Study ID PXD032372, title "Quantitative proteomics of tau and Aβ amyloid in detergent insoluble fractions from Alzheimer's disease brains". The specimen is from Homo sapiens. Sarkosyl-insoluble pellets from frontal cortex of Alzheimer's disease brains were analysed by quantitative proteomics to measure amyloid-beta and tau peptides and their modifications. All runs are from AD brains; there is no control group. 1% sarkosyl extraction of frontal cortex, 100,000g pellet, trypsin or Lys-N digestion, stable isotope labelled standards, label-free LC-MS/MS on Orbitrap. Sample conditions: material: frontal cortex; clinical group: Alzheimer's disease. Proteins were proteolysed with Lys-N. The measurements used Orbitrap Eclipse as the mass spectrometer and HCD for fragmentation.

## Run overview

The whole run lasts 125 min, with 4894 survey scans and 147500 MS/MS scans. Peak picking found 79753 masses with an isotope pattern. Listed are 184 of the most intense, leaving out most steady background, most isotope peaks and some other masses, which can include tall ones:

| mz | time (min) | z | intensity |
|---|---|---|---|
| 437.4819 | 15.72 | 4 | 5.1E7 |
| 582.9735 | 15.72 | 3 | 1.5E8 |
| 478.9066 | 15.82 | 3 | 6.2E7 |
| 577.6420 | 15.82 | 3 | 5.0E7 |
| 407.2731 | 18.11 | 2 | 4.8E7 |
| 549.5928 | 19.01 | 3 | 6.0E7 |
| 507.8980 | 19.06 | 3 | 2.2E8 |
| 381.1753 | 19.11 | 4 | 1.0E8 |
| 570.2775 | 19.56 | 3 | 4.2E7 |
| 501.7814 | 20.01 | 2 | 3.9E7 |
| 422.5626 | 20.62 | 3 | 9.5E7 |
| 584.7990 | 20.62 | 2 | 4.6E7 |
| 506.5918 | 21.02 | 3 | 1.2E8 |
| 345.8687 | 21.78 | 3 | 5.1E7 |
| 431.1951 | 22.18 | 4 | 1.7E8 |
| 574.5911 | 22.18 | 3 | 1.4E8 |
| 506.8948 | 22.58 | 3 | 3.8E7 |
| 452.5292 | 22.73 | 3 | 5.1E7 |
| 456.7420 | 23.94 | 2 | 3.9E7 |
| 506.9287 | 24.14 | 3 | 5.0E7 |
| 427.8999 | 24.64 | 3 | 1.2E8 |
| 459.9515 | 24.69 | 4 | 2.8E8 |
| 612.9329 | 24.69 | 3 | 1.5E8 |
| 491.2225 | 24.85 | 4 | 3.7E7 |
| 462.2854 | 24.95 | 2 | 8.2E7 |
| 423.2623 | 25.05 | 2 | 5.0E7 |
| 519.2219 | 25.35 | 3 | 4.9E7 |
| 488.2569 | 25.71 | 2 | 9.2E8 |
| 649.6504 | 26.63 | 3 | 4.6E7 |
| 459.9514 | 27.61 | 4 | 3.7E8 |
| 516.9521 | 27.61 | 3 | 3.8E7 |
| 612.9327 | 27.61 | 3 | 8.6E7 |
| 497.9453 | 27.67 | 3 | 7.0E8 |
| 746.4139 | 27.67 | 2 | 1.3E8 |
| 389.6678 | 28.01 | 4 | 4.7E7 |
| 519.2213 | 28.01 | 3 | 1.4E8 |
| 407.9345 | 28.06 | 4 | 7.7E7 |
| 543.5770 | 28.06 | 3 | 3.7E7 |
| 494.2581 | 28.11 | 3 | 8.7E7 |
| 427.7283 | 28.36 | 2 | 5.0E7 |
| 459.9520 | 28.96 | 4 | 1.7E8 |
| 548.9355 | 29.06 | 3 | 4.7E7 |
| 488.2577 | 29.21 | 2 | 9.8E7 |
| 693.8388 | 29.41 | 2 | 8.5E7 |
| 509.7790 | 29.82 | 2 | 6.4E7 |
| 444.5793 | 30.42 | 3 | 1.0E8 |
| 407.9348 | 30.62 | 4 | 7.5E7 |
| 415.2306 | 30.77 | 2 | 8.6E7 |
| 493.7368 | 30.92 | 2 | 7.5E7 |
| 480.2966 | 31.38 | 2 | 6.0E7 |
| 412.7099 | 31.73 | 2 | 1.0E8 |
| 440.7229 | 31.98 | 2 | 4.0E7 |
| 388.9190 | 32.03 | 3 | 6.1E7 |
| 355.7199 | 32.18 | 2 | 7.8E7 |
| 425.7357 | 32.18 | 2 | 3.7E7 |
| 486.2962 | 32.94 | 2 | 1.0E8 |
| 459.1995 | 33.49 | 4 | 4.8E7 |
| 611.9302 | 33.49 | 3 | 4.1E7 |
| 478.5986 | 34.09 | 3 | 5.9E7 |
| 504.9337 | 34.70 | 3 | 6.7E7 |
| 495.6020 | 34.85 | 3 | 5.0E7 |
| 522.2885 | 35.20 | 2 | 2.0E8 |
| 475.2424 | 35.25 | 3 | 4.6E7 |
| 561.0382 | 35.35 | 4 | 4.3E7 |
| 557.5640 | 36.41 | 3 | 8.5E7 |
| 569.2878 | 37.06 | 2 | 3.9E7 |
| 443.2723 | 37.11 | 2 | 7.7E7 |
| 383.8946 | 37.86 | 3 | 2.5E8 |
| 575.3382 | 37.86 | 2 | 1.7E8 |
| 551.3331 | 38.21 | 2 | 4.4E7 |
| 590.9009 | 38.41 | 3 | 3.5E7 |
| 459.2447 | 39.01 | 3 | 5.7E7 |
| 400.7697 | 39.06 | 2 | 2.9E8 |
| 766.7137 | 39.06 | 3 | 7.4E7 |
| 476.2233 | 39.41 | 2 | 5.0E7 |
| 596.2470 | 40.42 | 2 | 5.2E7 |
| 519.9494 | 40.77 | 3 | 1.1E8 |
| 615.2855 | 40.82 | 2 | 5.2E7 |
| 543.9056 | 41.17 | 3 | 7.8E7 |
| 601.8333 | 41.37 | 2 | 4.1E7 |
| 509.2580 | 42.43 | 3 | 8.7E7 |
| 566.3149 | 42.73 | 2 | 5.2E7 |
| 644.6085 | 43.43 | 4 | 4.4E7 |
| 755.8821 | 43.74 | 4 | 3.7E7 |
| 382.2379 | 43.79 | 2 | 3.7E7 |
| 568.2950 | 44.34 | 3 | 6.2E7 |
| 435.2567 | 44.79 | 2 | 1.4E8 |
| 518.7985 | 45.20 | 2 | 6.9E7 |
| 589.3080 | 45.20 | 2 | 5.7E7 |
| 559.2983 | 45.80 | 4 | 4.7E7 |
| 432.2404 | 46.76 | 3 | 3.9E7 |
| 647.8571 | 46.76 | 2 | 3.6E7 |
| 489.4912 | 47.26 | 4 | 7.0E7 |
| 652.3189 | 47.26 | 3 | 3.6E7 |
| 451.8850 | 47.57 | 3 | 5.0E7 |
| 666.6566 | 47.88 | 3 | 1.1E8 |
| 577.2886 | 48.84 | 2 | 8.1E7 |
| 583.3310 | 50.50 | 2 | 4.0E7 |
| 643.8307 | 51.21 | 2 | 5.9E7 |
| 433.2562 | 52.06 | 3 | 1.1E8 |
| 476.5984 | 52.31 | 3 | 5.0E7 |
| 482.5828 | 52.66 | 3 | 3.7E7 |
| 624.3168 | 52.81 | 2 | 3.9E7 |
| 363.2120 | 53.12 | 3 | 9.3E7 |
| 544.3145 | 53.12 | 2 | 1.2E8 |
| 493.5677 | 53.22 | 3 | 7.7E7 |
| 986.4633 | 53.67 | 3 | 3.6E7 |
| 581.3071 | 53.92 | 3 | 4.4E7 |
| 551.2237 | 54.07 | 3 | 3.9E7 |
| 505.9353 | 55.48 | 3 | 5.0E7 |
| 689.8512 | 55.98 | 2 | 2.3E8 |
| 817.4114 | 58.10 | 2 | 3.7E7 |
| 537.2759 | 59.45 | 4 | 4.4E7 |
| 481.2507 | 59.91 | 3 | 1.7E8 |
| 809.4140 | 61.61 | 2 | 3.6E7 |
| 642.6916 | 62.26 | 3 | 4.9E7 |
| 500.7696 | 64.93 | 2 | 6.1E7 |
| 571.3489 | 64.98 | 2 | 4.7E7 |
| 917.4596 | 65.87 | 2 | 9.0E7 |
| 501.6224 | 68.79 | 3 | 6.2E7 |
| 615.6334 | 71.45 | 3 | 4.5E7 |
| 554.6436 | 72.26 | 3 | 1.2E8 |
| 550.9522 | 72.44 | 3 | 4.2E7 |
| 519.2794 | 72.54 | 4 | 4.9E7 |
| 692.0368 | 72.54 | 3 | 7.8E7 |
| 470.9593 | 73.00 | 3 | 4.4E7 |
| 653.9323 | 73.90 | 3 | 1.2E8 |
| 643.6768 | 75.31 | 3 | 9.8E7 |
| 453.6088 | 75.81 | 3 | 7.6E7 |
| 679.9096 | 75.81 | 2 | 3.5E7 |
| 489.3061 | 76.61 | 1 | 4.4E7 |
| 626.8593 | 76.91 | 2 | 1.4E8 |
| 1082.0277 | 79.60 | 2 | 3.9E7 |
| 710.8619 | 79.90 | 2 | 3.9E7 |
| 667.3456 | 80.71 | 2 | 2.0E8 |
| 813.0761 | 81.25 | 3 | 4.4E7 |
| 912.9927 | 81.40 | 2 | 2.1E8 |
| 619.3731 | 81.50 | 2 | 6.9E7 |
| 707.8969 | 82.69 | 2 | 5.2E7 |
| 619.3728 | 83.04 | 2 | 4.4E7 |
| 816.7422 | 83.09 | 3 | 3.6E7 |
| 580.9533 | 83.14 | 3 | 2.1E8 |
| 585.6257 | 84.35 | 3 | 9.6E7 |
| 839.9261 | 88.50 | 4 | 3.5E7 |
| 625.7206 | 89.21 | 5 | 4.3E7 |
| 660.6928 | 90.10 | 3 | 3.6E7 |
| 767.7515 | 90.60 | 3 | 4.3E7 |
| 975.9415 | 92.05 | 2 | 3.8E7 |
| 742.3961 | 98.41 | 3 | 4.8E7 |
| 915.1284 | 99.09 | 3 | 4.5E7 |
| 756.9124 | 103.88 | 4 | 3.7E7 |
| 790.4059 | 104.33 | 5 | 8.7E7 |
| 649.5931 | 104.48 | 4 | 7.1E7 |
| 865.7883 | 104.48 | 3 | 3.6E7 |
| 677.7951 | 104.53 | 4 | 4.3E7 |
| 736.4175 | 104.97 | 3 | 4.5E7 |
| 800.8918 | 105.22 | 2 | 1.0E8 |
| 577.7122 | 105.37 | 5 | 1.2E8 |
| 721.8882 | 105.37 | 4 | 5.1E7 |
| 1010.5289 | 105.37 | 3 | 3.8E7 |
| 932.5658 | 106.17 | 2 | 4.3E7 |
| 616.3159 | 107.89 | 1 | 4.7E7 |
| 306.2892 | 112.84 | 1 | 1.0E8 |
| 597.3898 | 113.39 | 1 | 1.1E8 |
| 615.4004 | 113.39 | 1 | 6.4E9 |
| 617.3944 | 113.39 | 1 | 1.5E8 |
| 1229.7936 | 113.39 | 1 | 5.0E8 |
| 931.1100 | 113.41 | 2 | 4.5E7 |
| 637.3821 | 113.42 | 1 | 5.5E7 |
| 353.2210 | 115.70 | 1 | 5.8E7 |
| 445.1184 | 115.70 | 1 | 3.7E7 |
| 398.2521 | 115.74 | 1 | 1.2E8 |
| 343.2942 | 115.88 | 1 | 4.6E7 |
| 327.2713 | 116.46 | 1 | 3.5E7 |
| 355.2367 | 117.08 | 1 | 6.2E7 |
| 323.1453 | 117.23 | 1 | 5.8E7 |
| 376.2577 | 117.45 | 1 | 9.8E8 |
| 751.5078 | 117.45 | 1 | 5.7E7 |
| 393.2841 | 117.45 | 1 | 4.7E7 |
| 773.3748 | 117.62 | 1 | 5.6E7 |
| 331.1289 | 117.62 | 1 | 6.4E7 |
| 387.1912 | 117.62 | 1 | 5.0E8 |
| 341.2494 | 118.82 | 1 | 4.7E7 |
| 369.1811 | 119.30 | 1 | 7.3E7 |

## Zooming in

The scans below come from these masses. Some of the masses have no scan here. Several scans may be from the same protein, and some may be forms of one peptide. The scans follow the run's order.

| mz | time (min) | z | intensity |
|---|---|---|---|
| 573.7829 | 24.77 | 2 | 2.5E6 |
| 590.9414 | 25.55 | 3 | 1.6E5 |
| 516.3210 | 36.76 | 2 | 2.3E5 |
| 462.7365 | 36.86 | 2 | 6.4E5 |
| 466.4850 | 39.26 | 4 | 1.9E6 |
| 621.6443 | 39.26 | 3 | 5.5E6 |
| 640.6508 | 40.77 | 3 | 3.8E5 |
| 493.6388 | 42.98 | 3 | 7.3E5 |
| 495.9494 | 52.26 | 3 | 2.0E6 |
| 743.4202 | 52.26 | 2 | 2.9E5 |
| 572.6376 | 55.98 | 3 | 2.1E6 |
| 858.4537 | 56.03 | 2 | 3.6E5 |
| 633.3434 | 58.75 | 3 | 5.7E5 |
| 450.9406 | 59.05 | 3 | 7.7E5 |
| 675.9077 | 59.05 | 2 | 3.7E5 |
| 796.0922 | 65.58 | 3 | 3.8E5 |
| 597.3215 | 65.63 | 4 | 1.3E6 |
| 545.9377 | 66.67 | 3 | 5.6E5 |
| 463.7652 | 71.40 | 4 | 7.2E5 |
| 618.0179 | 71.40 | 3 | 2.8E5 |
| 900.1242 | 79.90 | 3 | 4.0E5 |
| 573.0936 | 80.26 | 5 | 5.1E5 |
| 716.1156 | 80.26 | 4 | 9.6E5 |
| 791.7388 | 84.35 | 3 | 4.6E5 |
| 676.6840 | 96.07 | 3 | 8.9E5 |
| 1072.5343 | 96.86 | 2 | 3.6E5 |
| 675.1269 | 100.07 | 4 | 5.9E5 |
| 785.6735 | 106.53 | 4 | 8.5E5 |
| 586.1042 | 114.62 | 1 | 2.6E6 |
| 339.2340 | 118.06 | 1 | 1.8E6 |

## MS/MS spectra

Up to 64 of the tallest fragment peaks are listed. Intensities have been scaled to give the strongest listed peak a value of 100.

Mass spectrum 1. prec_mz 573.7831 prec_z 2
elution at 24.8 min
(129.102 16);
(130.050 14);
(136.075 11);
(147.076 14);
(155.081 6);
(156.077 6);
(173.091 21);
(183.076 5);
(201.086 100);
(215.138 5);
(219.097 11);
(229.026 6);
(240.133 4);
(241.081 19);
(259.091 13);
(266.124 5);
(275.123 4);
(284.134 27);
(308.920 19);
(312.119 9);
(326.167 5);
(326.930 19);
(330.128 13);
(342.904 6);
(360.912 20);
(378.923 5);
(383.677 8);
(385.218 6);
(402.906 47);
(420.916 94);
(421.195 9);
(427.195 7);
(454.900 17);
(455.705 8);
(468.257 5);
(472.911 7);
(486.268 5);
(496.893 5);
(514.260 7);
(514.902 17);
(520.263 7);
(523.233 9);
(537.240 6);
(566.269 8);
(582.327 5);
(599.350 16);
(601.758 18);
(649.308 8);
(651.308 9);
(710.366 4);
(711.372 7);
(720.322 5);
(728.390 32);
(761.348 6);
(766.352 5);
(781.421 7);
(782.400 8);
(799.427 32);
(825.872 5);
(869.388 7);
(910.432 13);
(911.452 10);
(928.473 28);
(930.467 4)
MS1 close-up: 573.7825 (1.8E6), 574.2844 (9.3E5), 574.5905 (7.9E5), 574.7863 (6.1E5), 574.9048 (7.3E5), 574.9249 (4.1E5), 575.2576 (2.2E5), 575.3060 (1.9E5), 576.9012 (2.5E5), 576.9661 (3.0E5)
Possible sequences: {"KQQTLEAEEA": "99%"}
From: Drebrin (DBN1, Q16643)
Peak assignments:
201.09  y2-H2O
799.43  b7
728.39  b6
928.47  b8
599.35  b5
330.13  y3-H2O
219.10  y2
911.45  b8-NH3
782.40  b7-NH3
711.37  b6-NH3
520.26  b9-H2O++
781.42  b7-H2O
385.22  b3
582.33  b5-NH3
468.26  b4-H2O
486.27  b4
240.13  b2-NH3

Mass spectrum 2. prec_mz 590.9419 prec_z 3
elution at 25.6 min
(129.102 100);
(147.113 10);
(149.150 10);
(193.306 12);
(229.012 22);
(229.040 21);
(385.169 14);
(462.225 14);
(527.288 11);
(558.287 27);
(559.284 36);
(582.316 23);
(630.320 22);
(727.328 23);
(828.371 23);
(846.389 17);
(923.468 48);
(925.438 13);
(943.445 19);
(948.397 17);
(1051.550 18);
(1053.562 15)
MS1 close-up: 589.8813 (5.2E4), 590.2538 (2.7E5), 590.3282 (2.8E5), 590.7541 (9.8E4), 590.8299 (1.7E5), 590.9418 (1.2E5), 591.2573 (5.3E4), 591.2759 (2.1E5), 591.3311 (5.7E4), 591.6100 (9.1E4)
Possible sequences: {"KEADPGETPSEAPSEAR": "90%"}
From: 1-phosphatidylinositol 4,5-bisphosphate phosphodiesterase beta-1 (PLCB1, Q9NQ66)
Peak assignments:
559.28  y5
727.33  b7
828.37  b8
630.32  y6
943.45  y9
846.39  y8
385.17  int. PGET
462.23  y4
925.44  b9

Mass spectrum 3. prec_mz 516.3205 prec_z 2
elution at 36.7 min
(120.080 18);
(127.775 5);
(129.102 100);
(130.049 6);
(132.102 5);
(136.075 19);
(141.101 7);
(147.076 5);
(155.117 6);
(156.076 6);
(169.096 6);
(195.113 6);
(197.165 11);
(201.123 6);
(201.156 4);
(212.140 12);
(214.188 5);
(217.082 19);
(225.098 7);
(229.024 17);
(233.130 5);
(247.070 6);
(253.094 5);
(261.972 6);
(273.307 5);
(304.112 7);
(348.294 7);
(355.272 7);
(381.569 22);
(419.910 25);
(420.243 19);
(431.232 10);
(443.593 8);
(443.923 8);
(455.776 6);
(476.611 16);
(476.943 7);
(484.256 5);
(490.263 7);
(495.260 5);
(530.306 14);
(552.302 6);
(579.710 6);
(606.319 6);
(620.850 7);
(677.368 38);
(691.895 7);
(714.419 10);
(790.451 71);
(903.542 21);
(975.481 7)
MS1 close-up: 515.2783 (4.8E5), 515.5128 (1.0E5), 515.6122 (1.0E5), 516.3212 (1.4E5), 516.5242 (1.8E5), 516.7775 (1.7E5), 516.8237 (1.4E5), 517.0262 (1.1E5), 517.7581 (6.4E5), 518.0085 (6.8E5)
Possible sequences: {"KIIFVGRAQ": "99%"}
From: Polyadenylate-binding protein 4 (PABPC4, Q13310)
Peak assignments:
790.45  y7
677.37  y6
903.54  y8
120.08  immonium F
530.31  y5
431.23  y4
355.27  b3
130.05  y1-NH3
214.19  a2
147.08  y1

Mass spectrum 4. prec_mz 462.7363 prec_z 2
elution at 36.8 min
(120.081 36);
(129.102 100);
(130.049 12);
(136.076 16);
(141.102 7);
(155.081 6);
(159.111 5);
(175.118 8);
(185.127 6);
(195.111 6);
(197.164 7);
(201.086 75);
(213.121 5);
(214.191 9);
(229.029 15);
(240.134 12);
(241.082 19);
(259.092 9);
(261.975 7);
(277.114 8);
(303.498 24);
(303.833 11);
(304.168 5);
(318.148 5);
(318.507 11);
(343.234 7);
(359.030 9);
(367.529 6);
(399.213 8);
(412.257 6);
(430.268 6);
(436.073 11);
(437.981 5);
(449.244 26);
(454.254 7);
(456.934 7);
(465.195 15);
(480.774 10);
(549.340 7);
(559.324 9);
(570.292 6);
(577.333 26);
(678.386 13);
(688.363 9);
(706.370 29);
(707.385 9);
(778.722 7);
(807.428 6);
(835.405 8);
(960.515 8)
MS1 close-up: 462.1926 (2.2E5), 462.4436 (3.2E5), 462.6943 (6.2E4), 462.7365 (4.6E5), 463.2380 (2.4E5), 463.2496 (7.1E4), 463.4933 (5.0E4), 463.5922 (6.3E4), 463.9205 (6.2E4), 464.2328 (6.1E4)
Possible sequences: {"KITSFEEA": "99%"}
From: Protein phosphatase 3 catalytic subunit alpha (PPP3CA, Q08209)
Peak assignments:
201.09  y2-H2O
120.08  immonium F
706.37  b6
577.33  b5
465.20  int. TSFE
678.39  a6
688.36  b6-H2O
214.19  a2
559.32  b5-H2O
835.41  b7
549.34  a5
343.23  b3
430.27  b4
807.43  a7
412.26  b4-H2O

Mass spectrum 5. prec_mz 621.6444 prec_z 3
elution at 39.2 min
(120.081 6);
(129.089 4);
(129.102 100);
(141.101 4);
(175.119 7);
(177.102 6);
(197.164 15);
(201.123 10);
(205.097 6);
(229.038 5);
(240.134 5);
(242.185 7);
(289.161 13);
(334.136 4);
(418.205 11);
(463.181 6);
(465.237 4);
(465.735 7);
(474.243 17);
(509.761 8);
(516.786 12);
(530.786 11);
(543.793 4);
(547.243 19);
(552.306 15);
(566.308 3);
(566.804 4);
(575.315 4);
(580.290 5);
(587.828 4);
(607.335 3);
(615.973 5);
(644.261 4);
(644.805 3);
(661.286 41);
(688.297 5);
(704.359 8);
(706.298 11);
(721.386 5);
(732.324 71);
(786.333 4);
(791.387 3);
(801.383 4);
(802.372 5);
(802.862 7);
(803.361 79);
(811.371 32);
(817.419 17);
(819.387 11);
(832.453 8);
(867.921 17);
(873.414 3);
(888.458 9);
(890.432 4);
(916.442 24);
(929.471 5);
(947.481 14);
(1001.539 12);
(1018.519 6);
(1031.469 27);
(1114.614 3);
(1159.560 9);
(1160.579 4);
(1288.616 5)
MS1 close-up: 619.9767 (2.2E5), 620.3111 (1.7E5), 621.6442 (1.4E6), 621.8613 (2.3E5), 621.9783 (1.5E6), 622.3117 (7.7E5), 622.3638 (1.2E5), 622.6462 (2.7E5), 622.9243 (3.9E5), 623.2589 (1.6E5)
Possible sequences: {"KIGFEEKDIAANEENR": "99%"}
From: Adapter SH3BGRL (SH3BGRL, O75368)
Peak assignments:
803.36  y7
732.32  y6
661.29  y5
811.37  y14++
1031.47  y9
916.44  y8
547.24  y4
867.92  y15++
474.24  b8++
947.48  b8
289.16  y2
418.21  y3
530.79  b9++
1159.56  y10
704.36  b6
832.45  b7
242.19  b2
802.86  y14-NH3++
465.74  b8-NH3++
175.12  y1
205.10  int. GF
463.18  int. GFEE
177.10  int. GF-CO
120.08  immonium F
929.47  b8-H2O
615.97  precursor-NH3+++
802.37  y14-H2O++
1288.62  y11
580.29  y10++
465.24  b8-H2O++
141.10  b3-H2O++
644.26  y5-NH3
334.14  int. GFE
786.33  y7-NH3
575.32  b5
566.31  b10++
644.81  y11++

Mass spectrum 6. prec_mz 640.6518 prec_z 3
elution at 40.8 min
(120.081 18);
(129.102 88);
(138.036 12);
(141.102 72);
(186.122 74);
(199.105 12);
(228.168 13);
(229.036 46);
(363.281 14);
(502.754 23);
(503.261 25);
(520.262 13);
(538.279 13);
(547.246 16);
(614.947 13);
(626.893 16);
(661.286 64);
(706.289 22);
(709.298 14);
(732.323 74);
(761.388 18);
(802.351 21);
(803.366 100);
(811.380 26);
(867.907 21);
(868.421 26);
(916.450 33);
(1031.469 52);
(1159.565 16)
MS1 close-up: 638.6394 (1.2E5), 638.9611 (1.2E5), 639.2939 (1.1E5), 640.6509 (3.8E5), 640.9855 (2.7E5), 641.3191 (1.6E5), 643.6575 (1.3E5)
Against scan 5, the neutral mass is about 57.02 Da heavier. Recurring here: scan 5's y5, y6, y7, y8, y9, y10, y14++ and y15++. Shifted by that mass, divided by the ion's charge: scan 5's b6 to 761.39, b8++ to 502.75.
Possible sequences: {"[Carbamidomethyl]-KIGFEEKDIAANEENR": "65%", "K[Carbamidomethyl]IGFEEKDIAANEENR": "20%", "something else": "15%"}
The site of the modification is ambiguous.
From: Adapter SH3BGRL (SH3BGRL, O75368)
Peak assignments for the first candidate:
803.37  y7
186.12  b1
732.32  y6
141.10  b2-H2O++
661.29  y5
1031.47  y9
916.45  y8
811.38  y14++
502.75  b8++
867.91  y15++
761.39  b6
120.08  immonium F
547.25  y4
1159.57  y10

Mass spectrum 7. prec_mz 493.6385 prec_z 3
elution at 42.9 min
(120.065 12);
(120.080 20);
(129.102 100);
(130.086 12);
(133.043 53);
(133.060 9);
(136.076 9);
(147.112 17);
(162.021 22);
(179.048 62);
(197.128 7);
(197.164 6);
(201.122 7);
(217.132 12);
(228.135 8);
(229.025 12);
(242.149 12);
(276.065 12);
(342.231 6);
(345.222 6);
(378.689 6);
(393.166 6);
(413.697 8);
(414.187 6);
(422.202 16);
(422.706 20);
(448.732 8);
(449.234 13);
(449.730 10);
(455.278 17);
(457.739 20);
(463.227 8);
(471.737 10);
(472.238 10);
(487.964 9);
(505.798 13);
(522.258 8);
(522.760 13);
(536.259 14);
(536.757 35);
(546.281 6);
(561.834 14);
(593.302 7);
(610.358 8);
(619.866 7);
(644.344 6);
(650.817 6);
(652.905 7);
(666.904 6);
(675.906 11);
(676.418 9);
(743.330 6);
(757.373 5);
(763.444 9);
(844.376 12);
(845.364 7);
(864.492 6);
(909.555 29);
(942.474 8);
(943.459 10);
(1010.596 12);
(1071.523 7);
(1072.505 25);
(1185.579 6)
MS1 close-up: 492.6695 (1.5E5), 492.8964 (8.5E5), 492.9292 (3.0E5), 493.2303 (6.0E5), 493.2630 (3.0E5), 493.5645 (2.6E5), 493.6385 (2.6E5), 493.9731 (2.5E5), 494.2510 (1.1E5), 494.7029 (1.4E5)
Possible sequences: {"KLQVTPEGRIPLK": "99%"}
From: 1-phosphatidylinositol 4,5-bisphosphate phosphodiesterase beta-1 (PLCB1, Q9NQ66)
Peak assignments:
129.10  y1-H2O
909.56  y8
147.11  y1
455.28  y8++
561.83  b10++
505.80  y9++
1010.60  y9
130.09  y1-NH3
675.91  y12++
487.96  precursor-NH3+++
610.36  b11++
666.90  b12++
342.23  y6++

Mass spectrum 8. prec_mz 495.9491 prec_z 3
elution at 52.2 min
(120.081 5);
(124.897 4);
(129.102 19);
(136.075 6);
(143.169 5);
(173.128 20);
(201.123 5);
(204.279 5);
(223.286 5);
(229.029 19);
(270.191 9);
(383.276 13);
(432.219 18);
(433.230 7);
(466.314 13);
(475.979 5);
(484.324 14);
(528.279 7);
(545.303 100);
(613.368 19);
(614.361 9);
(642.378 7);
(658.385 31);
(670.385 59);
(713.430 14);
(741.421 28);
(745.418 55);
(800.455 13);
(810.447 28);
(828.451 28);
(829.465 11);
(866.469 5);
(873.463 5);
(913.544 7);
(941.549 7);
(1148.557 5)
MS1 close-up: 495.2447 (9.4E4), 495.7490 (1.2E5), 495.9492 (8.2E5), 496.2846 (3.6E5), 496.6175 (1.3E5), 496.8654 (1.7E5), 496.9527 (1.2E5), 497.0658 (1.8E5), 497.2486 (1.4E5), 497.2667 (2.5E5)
Possible sequences: {"RIITEGASILRQE": "99%"}
From: Protein phosphatase 3 catalytic subunit alpha (PPP3CA, Q08209)
Peak assignments:
545.30  y4
670.39  b6
745.42  y6
658.39  y5
828.45  b8
741.42  b7
810.45  b8-H2O
173.13  int. SI-CO
613.37  b5
432.22  y3
484.32  b4
713.43  a7
383.28  b3
800.46  a8
466.31  b4-H2O
270.19  b2
528.28  y4-NH3
201.12  int. SI

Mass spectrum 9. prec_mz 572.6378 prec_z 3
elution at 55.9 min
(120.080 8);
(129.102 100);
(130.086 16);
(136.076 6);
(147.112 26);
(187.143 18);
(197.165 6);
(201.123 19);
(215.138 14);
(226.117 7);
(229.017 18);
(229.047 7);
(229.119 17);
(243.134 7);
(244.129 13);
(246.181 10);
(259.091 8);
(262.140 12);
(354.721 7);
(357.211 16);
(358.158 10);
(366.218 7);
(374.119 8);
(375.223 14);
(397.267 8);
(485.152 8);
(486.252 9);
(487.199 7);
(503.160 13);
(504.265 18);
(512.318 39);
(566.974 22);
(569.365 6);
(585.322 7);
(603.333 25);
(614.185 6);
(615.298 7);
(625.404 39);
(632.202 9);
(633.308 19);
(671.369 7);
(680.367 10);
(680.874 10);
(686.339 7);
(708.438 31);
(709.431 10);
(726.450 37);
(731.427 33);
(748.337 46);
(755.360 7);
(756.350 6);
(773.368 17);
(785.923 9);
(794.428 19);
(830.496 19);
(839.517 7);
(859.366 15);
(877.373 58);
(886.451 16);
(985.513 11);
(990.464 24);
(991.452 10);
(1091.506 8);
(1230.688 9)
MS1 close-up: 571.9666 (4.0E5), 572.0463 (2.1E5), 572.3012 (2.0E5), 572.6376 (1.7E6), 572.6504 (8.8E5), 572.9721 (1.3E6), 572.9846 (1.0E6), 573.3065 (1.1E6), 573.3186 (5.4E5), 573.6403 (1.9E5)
Possible sequences: {"KQLAALTLEDEEEVK": "99%"}
From: 1-phosphatidylinositol 4,5-bisphosphate phosphodiesterase beta-1 (PLCB1, Q9NQ66)
Peak assignments:
129.10  y1-H2O
877.37  y7
748.34  y6
512.32  b5
625.40  b6
726.45  b7
708.44  b7-H2O
147.11  y1
990.46  y8
201.12  int. EV-CO
633.31  y5
504.27  y4
187.14  int. LT-CO
229.12  int. EV
357.21  y3-H2O
130.09  y1-NH3
859.37  y7-H2O
375.22  y3
215.14  int. LT
503.16  int. EDEE
246.18  y2
358.16  int. LED
486.25  y4-H2O
1091.51  y9
374.12  int. EDE
120.08  b2-H2O++
259.09  int. EE
354.72  b7-H2O++
615.30  y5-H2O
243.13  int. LE
487.20  int. LEDE
Further peaks fit a co-eluting peptide: KDIEEASLVKVELDK (3+), giving b2 244.13, y2 262.14, y5 603.33, b6 686.34, y6 731.43, b7 773.37, y7 830.50, b8 886.45, b9 985.51, y11 1230.69

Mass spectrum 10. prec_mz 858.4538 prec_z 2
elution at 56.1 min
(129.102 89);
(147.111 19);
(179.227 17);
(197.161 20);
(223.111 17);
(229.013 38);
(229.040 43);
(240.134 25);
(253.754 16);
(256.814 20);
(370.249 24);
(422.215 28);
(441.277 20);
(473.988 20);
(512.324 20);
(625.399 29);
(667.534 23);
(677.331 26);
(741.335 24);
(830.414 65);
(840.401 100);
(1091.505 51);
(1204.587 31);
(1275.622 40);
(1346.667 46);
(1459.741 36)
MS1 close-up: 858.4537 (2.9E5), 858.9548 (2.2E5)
The same neutral mass as scan 9, in a different charge state and at about the same time. Shared peaks include scan 9's b5, b6, y1 and y9.
Possible sequences: {"KQLAALTLEDEEEVK": "90%"}
From: 1-phosphatidylinositol 4,5-bisphosphate phosphodiesterase beta-1 (PLCB1, Q9NQ66)
Peak assignments:
129.10  y1-H2O
1091.51  y9
1346.67  y12
1275.62  y11
1459.74  y13
1204.59  y10
625.40  b6
240.13  b2-NH3
370.25  b3
512.32  b5
441.28  b4
147.11  y1

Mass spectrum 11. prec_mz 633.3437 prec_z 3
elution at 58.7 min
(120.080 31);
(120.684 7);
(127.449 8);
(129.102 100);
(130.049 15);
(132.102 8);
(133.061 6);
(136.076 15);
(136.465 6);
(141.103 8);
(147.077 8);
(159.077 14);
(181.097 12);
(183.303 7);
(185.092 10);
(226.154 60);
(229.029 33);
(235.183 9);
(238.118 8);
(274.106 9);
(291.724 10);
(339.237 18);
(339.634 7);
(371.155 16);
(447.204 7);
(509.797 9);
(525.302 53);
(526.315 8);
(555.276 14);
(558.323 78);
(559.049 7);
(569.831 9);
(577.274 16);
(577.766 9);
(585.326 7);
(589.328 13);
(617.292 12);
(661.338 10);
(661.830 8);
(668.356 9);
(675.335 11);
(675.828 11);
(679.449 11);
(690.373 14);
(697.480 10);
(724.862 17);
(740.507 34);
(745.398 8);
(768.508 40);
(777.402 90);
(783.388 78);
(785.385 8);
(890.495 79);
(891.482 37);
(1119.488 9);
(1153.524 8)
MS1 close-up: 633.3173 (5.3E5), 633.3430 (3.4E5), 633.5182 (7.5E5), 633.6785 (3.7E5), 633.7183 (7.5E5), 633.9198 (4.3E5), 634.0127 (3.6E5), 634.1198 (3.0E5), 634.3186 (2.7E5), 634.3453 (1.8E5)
Possible sequences: {"[Acetyl]-SEPKAIDPKLSTTDRVV": "99%"}
From: Protein phosphatase 3 catalytic subunit alpha (PPP3CA, Q08209)
Peak assignments:
777.40  y7
890.50  y8
783.39  b7
558.32  y10++
525.30  int. PKAID
339.24  int. PKL
130.05  b1
690.37  y6
555.28  b5
589.33  y5
509.80  y9++
668.36  b6

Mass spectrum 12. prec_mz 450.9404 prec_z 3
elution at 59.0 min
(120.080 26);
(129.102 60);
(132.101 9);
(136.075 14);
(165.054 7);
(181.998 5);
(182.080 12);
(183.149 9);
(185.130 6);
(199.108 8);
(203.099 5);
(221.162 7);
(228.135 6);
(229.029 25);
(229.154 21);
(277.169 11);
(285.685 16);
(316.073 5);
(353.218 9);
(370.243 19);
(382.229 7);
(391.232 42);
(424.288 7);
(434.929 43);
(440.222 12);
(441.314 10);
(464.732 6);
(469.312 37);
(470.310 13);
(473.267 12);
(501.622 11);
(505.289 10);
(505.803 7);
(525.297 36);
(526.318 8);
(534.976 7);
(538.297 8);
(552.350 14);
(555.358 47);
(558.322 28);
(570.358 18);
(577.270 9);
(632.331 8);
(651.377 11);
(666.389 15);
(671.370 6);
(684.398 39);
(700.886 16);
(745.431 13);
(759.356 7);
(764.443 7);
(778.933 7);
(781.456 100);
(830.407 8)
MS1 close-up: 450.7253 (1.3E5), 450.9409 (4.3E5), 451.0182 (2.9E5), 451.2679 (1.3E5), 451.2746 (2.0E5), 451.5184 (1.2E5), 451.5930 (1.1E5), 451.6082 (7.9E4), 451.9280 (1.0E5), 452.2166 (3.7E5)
Possible sequences: {"KLQVTPEGRIPL": "99%"}
From: 1-phosphatidylinositol 4,5-bisphosphate phosphodiesterase beta-1 (PLCB1, Q9NQ66)
Peak assignments:
781.46  y7
555.36  y5
391.23  y7++
684.40  y6
469.31  b4
229.15  y2
370.24  b3
570.36  b5
285.69  b5++
666.39  y6-H2O
552.35  b5-H2O
440.22  int. PEGR
277.17  b5-NH3++
505.29  b9++
441.31  a4
353.22  b3-NH3
132.10  y1
199.11  int. TP
382.23  y7-H2O++
228.14  int. QV

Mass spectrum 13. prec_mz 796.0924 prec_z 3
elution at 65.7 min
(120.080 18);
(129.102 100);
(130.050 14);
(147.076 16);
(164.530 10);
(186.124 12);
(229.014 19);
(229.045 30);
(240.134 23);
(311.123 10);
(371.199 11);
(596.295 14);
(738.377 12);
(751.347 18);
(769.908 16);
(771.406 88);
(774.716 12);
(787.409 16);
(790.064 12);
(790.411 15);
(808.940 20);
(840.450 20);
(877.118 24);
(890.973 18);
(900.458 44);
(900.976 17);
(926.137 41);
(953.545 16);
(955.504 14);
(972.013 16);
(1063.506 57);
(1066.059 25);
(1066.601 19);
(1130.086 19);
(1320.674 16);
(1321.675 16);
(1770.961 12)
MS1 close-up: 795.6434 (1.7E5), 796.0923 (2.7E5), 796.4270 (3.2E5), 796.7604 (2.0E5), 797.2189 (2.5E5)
Possible sequences: {"KQEQVQVLIEKYEPNNSLAR": "90%"}
From: 1-phosphatidylinositol 4,5-bisphosphate phosphodiesterase beta-1 (PLCB1, Q9NQ66)
Peak assignments:
771.41  y7
1063.51  y9
900.46  y8
240.13  b2-NH3
840.45  b7
120.08  b2-H2O++
1321.68  y11 M+1
953.55  b8
1320.67  y11
790.41  precursor-NH3+++
596.30  b5-NH3
371.20  b6++

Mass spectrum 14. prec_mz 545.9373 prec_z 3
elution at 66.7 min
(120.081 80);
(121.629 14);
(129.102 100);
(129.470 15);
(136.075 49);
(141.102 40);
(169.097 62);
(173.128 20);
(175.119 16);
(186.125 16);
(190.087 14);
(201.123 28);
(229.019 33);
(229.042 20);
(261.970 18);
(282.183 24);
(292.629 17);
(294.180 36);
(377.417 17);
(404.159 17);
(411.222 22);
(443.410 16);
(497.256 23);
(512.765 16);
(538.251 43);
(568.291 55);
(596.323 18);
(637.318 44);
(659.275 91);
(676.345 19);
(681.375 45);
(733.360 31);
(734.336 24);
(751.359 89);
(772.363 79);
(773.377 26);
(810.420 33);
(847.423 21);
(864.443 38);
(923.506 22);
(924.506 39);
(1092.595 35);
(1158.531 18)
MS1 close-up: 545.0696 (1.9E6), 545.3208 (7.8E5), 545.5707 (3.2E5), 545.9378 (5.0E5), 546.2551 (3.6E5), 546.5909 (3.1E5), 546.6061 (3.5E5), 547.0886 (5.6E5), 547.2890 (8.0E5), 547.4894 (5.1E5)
Possible sequences: {"KDC[Carbamidomethyl]PTGILNVDEFK": "99%"}
From: Neuron-specific calcium-binding protein hippocalcin (HPCA, P84074)
Peak assignments:
129.10  y1-H2O
659.28  b6
751.36  y6
120.08  immonium F
772.36  b7
637.32  y5
538.25  y4
864.44  y7
294.18  y2
734.34  y6-NH3
847.42  y7-NH3
404.16  b3
292.63  b5-H2O++
Further peaks fit a co-eluting peptide: KKISSIQSIVPALEIANAHR (4+), giving y1 175.12, y4 497.26, y5 568.29, y6 681.38, y7 810.42, y8 923.51

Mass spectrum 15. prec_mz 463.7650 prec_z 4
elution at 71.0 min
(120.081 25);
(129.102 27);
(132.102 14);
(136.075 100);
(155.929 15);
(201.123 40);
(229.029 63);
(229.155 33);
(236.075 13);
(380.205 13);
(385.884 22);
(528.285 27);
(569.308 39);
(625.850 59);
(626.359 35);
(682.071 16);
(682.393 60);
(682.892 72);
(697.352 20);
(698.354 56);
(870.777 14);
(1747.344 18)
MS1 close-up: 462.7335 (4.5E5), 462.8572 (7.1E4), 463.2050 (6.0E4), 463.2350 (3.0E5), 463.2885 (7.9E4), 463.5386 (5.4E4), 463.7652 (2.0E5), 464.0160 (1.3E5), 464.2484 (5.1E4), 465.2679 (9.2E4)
Possible sequences: {"KQRDPRLNEILYPPL": "90%"}
From: 1-phosphatidylinositol 4,5-bisphosphate phosphodiesterase beta-1 (PLCB1, Q9NQ66)
Peak assignments:
136.08  immonium Y
682.89  b11++ M+1
682.39  b11++
625.85  b10++
569.31  b9++
229.16  y2
528.29  b4
120.08  b2-H2O++
132.10  y1

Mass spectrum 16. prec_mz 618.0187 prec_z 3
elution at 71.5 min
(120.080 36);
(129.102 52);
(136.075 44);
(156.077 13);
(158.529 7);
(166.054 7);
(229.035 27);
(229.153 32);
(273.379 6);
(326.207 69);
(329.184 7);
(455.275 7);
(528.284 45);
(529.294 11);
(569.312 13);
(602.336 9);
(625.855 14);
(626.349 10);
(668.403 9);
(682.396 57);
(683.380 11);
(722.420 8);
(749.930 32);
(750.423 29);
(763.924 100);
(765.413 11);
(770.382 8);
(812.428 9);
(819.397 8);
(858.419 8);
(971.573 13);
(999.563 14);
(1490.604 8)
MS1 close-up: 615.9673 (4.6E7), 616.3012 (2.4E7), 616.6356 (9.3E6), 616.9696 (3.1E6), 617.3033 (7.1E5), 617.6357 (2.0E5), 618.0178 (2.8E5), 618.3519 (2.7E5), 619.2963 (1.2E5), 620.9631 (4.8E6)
The same neutral mass as scan 15, at another charge and at about the same time. Recurring here: that scan's b4, b9++, b10++, b11++ and y2.
Possible sequences: {"KQRDPRLNEILYPPL": "90%"}
From: 1-phosphatidylinositol 4,5-bisphosphate phosphodiesterase beta-1 (PLCB1, Q9NQ66)
Peak assignments:
763.92  b12++
326.21  y3
682.40  b11++
528.28  b4
136.08  immonium Y
120.08  b2-H2O++
229.15  y2
625.86  b10++
569.31  b9++

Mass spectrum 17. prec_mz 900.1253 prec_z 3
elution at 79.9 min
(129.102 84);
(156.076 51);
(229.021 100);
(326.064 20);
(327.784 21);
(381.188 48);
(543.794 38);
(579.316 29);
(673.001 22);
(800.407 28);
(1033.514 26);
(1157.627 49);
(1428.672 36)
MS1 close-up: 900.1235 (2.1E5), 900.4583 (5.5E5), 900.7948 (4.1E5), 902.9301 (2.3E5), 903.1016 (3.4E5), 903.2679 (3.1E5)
Possible sequences: {"KQTLQSATVEAIEADEAIKGFSPQH": "90%"}
From: Protein phosphatase 3 catalytic subunit alpha (PPP3CA, Q08209)
Peak assignments:
156.08  y1
1157.63  b11
381.19  y3
543.79  b10++
1428.67  y13
579.32  b11++
800.41  y7

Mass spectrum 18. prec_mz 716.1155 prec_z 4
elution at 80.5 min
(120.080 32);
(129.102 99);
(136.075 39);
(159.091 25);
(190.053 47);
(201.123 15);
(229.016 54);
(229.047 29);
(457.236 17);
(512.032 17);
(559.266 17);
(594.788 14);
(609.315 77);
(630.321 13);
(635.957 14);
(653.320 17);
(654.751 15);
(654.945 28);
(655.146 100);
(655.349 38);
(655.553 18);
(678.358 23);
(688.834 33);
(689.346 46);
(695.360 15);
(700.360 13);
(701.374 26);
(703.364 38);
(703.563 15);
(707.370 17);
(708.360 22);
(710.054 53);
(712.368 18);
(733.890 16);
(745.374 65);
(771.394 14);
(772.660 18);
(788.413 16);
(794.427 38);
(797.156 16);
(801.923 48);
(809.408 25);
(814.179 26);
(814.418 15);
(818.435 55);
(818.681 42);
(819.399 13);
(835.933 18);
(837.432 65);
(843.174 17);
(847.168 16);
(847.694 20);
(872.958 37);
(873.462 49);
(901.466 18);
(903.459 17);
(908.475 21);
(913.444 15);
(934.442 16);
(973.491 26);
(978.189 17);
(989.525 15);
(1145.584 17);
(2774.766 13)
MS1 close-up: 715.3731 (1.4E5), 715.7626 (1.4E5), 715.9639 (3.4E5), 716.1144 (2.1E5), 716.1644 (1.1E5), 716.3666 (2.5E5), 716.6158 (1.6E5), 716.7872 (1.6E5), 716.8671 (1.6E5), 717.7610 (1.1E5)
Possible sequences: {"KKSESEVEEAAAIIAQRPDNPREFF": "99%"}
From: Drebrin (DBN1, Q16643)
Peak assignments:
129.10  b2++
745.37  y12++
837.43  y14++
873.46  y15++ M+1
801.92  y13++
689.35  b6
872.96  y15++
688.83  y11++
120.08  immonium F
908.48  y16++
653.32  y10++
559.27  b10++
788.41  b7
695.36  y5
594.79  b11++
771.39  b7-NH3

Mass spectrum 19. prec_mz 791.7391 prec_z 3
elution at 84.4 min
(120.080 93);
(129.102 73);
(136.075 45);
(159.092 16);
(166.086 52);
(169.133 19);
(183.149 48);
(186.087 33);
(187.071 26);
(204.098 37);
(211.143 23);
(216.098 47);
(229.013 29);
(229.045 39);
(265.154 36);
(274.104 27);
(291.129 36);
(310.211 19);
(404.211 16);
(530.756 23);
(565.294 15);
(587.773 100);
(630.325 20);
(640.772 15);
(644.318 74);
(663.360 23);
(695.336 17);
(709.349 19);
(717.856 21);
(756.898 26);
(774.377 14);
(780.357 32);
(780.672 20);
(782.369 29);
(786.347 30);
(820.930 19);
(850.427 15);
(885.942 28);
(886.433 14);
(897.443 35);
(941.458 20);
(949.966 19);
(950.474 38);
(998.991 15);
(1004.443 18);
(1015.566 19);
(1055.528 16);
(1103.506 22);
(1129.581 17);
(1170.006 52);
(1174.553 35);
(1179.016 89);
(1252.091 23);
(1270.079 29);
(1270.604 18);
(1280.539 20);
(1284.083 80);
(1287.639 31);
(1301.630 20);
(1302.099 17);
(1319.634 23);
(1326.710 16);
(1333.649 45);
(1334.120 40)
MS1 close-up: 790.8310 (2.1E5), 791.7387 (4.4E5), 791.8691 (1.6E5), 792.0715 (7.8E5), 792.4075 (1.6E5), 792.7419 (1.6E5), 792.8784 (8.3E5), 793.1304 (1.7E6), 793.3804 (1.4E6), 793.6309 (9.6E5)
Possible sequences: {"KTKTSQGNAVNPVWEEEPIVF": "90%"}
From: 1-phosphatidylinositol 4,5-bisphosphate phosphodiesterase beta-1 (PLCB1, Q9NQ66)
Peak assignments:
120.08  immonium F
166.09  y1
950.47  b17++ M+1
265.15  y2
663.36  b13++
941.46  b17-NH3++
1015.57  b10
949.97  b17++
820.93  b15++
1129.58  b11
159.09  immonium W
565.29  b11++

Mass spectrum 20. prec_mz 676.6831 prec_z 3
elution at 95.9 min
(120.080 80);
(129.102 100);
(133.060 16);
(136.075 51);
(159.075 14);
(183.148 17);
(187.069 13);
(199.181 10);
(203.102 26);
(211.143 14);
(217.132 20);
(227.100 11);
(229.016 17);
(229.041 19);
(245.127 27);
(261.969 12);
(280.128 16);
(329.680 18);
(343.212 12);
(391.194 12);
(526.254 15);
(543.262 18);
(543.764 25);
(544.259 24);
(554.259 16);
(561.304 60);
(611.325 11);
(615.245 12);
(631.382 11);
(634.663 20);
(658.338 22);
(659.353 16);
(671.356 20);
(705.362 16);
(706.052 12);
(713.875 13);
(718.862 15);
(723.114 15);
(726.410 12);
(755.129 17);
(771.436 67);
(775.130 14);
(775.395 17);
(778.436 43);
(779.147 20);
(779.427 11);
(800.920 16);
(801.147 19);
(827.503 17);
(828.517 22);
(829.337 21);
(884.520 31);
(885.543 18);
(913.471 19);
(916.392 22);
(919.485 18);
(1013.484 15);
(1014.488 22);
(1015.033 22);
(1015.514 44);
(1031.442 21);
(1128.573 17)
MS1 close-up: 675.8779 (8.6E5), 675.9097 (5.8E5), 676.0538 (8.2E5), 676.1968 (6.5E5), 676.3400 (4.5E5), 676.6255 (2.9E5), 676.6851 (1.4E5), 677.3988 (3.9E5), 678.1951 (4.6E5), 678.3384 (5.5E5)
Possible sequences: {"KTSPFPILLSFENHVDSP": "90%"}
From: 1-phosphatidylinositol 4,5-bisphosphate phosphodiesterase beta-1 (PLCB1, Q9NQ66)
Peak assignments:
120.08  immonium F
771.44  b7
561.30  b5
884.52  b8
203.10  y2
1031.44  y9
913.47  b16++
329.68  b6++
554.26  y5

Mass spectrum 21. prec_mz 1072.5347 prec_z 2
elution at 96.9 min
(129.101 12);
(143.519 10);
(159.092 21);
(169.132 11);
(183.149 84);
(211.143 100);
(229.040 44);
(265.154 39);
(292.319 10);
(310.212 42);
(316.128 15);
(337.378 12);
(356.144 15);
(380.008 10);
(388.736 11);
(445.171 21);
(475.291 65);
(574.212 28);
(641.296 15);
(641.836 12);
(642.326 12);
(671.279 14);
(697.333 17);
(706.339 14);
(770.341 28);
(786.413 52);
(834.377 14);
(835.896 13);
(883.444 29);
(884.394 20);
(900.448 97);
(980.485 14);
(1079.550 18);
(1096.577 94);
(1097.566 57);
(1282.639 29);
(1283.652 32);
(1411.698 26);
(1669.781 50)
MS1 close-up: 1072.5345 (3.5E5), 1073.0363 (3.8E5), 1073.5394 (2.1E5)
Relative to scan 19, this peptide measures about 229.14 Da lighter. Shared peaks include that scan's y2. Shifted by that mass: that scan's b10 to 786.41 (b8 here), b11 to 900.45 (b9 here).
Possible sequences: {"KTSQGNAVNPVWEEEPIVF": "90%"}
From: 1-phosphatidylinositol 4,5-bisphosphate phosphodiesterase beta-1 (PLCB1, Q9NQ66)
Peak assignments:
211.14  int. PI
900.45  b9
1096.58  b11
183.15  int. PI-CO
475.29  y4
786.41  b8
1669.78  b15
310.21  int. PIV
265.15  y2
1283.65  b12 M+1
1282.64  b12
883.44  b9-NH3
770.34  int. PVWEEE
574.21  int. WEEE
1411.70  b13
159.09  immonium W
445.17  int. WEE
1079.55  b11-NH3
697.33  b13-H2O++
316.13  int. WE
356.14  int. EEP
641.30  int. PVWEE
980.49  b10-NH3
706.34  b13++
641.84  b12++

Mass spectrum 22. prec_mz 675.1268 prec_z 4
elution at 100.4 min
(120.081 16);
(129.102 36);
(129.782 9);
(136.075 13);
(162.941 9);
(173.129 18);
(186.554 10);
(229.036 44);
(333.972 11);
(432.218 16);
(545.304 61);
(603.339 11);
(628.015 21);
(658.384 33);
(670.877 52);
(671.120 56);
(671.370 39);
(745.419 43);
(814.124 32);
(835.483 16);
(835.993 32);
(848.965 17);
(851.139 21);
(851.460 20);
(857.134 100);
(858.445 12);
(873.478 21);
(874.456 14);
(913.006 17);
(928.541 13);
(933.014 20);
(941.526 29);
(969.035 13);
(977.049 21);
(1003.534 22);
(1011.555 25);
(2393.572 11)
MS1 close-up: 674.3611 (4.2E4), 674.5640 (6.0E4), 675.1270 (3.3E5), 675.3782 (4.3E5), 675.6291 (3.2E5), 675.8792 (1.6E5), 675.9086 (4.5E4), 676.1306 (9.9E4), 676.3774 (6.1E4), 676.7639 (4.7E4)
Relative to scan 8, the neutral mass is about 1211.65 Da heavier. Shared peaks include that scan's y3, y4, y5 and y6.
Possible sequences: {"KEGRLEESVALRIITEGASILRQE": "90%"}
From: Protein phosphatase 3 catalytic subunit alpha (PPP3CA, Q08209)
Peak assignments:
857.13  y23+++
545.30  y4
670.88  precursor-NH3++++
745.42  y6
658.38  y5
814.12  y22+++
941.53  b17++
1011.56  b19-H2O++
977.05  b18++
628.02  b17+++
873.48  y8
933.01  b17-NH3++
913.01  b16++
835.48  y15++
432.22  y3
928.54  y17++

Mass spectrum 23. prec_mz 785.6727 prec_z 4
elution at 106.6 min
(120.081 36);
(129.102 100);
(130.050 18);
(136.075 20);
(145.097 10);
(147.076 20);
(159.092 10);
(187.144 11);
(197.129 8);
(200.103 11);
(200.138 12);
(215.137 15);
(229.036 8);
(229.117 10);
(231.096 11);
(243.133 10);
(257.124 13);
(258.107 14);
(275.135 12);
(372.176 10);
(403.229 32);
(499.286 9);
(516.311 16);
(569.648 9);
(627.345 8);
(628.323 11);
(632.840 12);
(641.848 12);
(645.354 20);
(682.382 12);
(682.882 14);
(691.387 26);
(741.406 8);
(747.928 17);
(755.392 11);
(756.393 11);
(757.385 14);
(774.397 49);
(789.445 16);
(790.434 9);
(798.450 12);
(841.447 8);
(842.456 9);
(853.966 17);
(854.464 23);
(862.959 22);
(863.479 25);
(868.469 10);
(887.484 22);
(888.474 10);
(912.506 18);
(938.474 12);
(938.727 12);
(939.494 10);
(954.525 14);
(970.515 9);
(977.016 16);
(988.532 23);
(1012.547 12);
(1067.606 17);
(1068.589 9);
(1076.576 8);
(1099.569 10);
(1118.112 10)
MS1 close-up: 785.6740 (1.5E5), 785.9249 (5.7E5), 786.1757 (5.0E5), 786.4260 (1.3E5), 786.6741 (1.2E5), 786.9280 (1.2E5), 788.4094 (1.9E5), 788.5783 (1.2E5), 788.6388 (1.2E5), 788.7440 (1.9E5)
Possible sequences: {"KAPAKTEDLIQSVLTEVEAQTIEELKQQ": "99%"}
From: 1-phosphatidylinositol 4,5-bisphosphate phosphodiesterase beta-1 (PLCB1, Q9NQ66)
Peak assignments:
774.40  y6
403.23  y3
691.39  b13++
988.53  y8
854.46  b16-NH3++
887.48  y7
645.35  y5
147.08  y1
912.51  b17++
130.05  y1-NH3
853.97  b16-H2O++
747.93  b14++
1067.61  b10
516.31  y4
215.14  int. LT
954.53  b9
682.88  b13-NH3++
258.11  y2-NH3
257.12  y2-H2O
632.84  b12-H2O++
682.38  b13-H2O++
200.14  b2
798.45  b15++
641.85  b12++
1012.55  b19++
275.14  y2
756.39  y6-H2O
187.14  int. LT-CO
200.10  int. AQ
231.10  int. TE
628.32  y5-NH3
243.13  int. IE
372.18  int. IEE
229.12  int. DL
1099.57  y9-NH3
970.52  y8-H2O
499.29  y4-NH3
842.46  b8 M+1
1076.58  b20++
627.35  y5-H2O
841.45  b8
197.13  int. LT-H2O

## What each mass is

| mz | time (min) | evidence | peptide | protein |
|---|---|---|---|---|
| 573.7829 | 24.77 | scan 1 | KQQTLEAEEA | DBN1 |
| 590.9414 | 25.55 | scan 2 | KEADPGETPSEAPSEAR | PLCB1 |
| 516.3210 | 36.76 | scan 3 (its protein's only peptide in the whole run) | KIIFVGRAQ | PABPC4 (rests on one peptide) |
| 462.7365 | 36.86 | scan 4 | KITSFEEA | PPP3CA |
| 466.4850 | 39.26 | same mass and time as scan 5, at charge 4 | KIGFEEKDIAANEENR | SH3BGRL |
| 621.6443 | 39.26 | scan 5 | KIGFEEKDIAANEENR | SH3BGRL |
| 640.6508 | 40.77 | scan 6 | [Carbamidomethyl]-KIGFEEKDIAANEENR (site uncertain) | SH3BGRL |
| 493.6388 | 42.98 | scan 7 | KLQVTPEGRIPLK | PLCB1 |
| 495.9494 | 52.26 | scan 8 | RIITEGASILRQE | PPP3CA |
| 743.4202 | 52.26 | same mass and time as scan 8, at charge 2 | RIITEGASILRQE | PPP3CA |
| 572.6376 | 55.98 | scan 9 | KQLAALTLEDEEEVK | PLCB1 |
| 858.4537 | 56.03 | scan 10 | KQLAALTLEDEEEVK | PLCB1 |
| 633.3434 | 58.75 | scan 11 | [Acetyl]-SEPKAIDPKLSTTDRVV | PPP3CA |
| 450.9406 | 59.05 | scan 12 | KLQVTPEGRIPL | PLCB1 |
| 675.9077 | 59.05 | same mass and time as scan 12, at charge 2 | KLQVTPEGRIPL | PLCB1 |
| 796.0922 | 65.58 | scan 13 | KQEQVQVLIEKYEPNNSLAR | PLCB1 |
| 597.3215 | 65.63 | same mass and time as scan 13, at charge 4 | KQEQVQVLIEKYEPNNSLAR | PLCB1 |
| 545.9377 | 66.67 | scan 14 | KDC[Carbamidomethyl]PTGILNVDEFK | HPCA |
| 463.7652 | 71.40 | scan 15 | KQRDPRLNEILYPPL | PLCB1 |
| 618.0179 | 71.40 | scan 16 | KQRDPRLNEILYPPL | PLCB1 |
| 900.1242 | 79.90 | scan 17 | KQTLQSATVEAIEADEAIKGFSPQH | PPP3CA |
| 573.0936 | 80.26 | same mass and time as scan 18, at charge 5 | KKSESEVEEAAAIIAQRPDNPREFF | DBN1 |
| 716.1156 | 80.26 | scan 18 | KKSESEVEEAAAIIAQRPDNPREFF | DBN1 |
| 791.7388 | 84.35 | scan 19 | KTKTSQGNAVNPVWEEEPIVF | PLCB1 |
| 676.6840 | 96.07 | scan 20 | KTSPFPILLSFENHVDSP | PLCB1 |
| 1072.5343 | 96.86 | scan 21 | KTSQGNAVNPVWEEEPIVF | PLCB1 |
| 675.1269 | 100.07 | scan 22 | KEGRLEESVALRIITEGASILRQE | PPP3CA |
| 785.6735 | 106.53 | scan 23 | KAPAKTEDLIQSVLTEVEAQTIEELKQQ | PLCB1 |
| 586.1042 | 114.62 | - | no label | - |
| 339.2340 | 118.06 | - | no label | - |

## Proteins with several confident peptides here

- Scans 1 and 18: 2 peptides of Drebrin (DBN1, Q16643). These scans cover residues 238-247 and 270-294 of its 649 residues.
- Scans 2, 7, 9, 10, 12, 13, 15, 16, 19, 20, 21 and 23: 10 peptides of 1-phosphatidylinositol 4,5-bisphosphate phosphodiesterase beta-1 (PLCB1, Q9NQ66). These scans cover residues 160-172, 252-286, 401-418, 714-734, 825-856 and 889-916 of its 1216 residues.
- Scans 4, 8, 11, 17 and 22: 5 peptides of Protein phosphatase 3 catalytic subunit alpha (PPP3CA, Q08209). These scans cover residues 2-18, 52-75 and 441-473 of its 521 residues.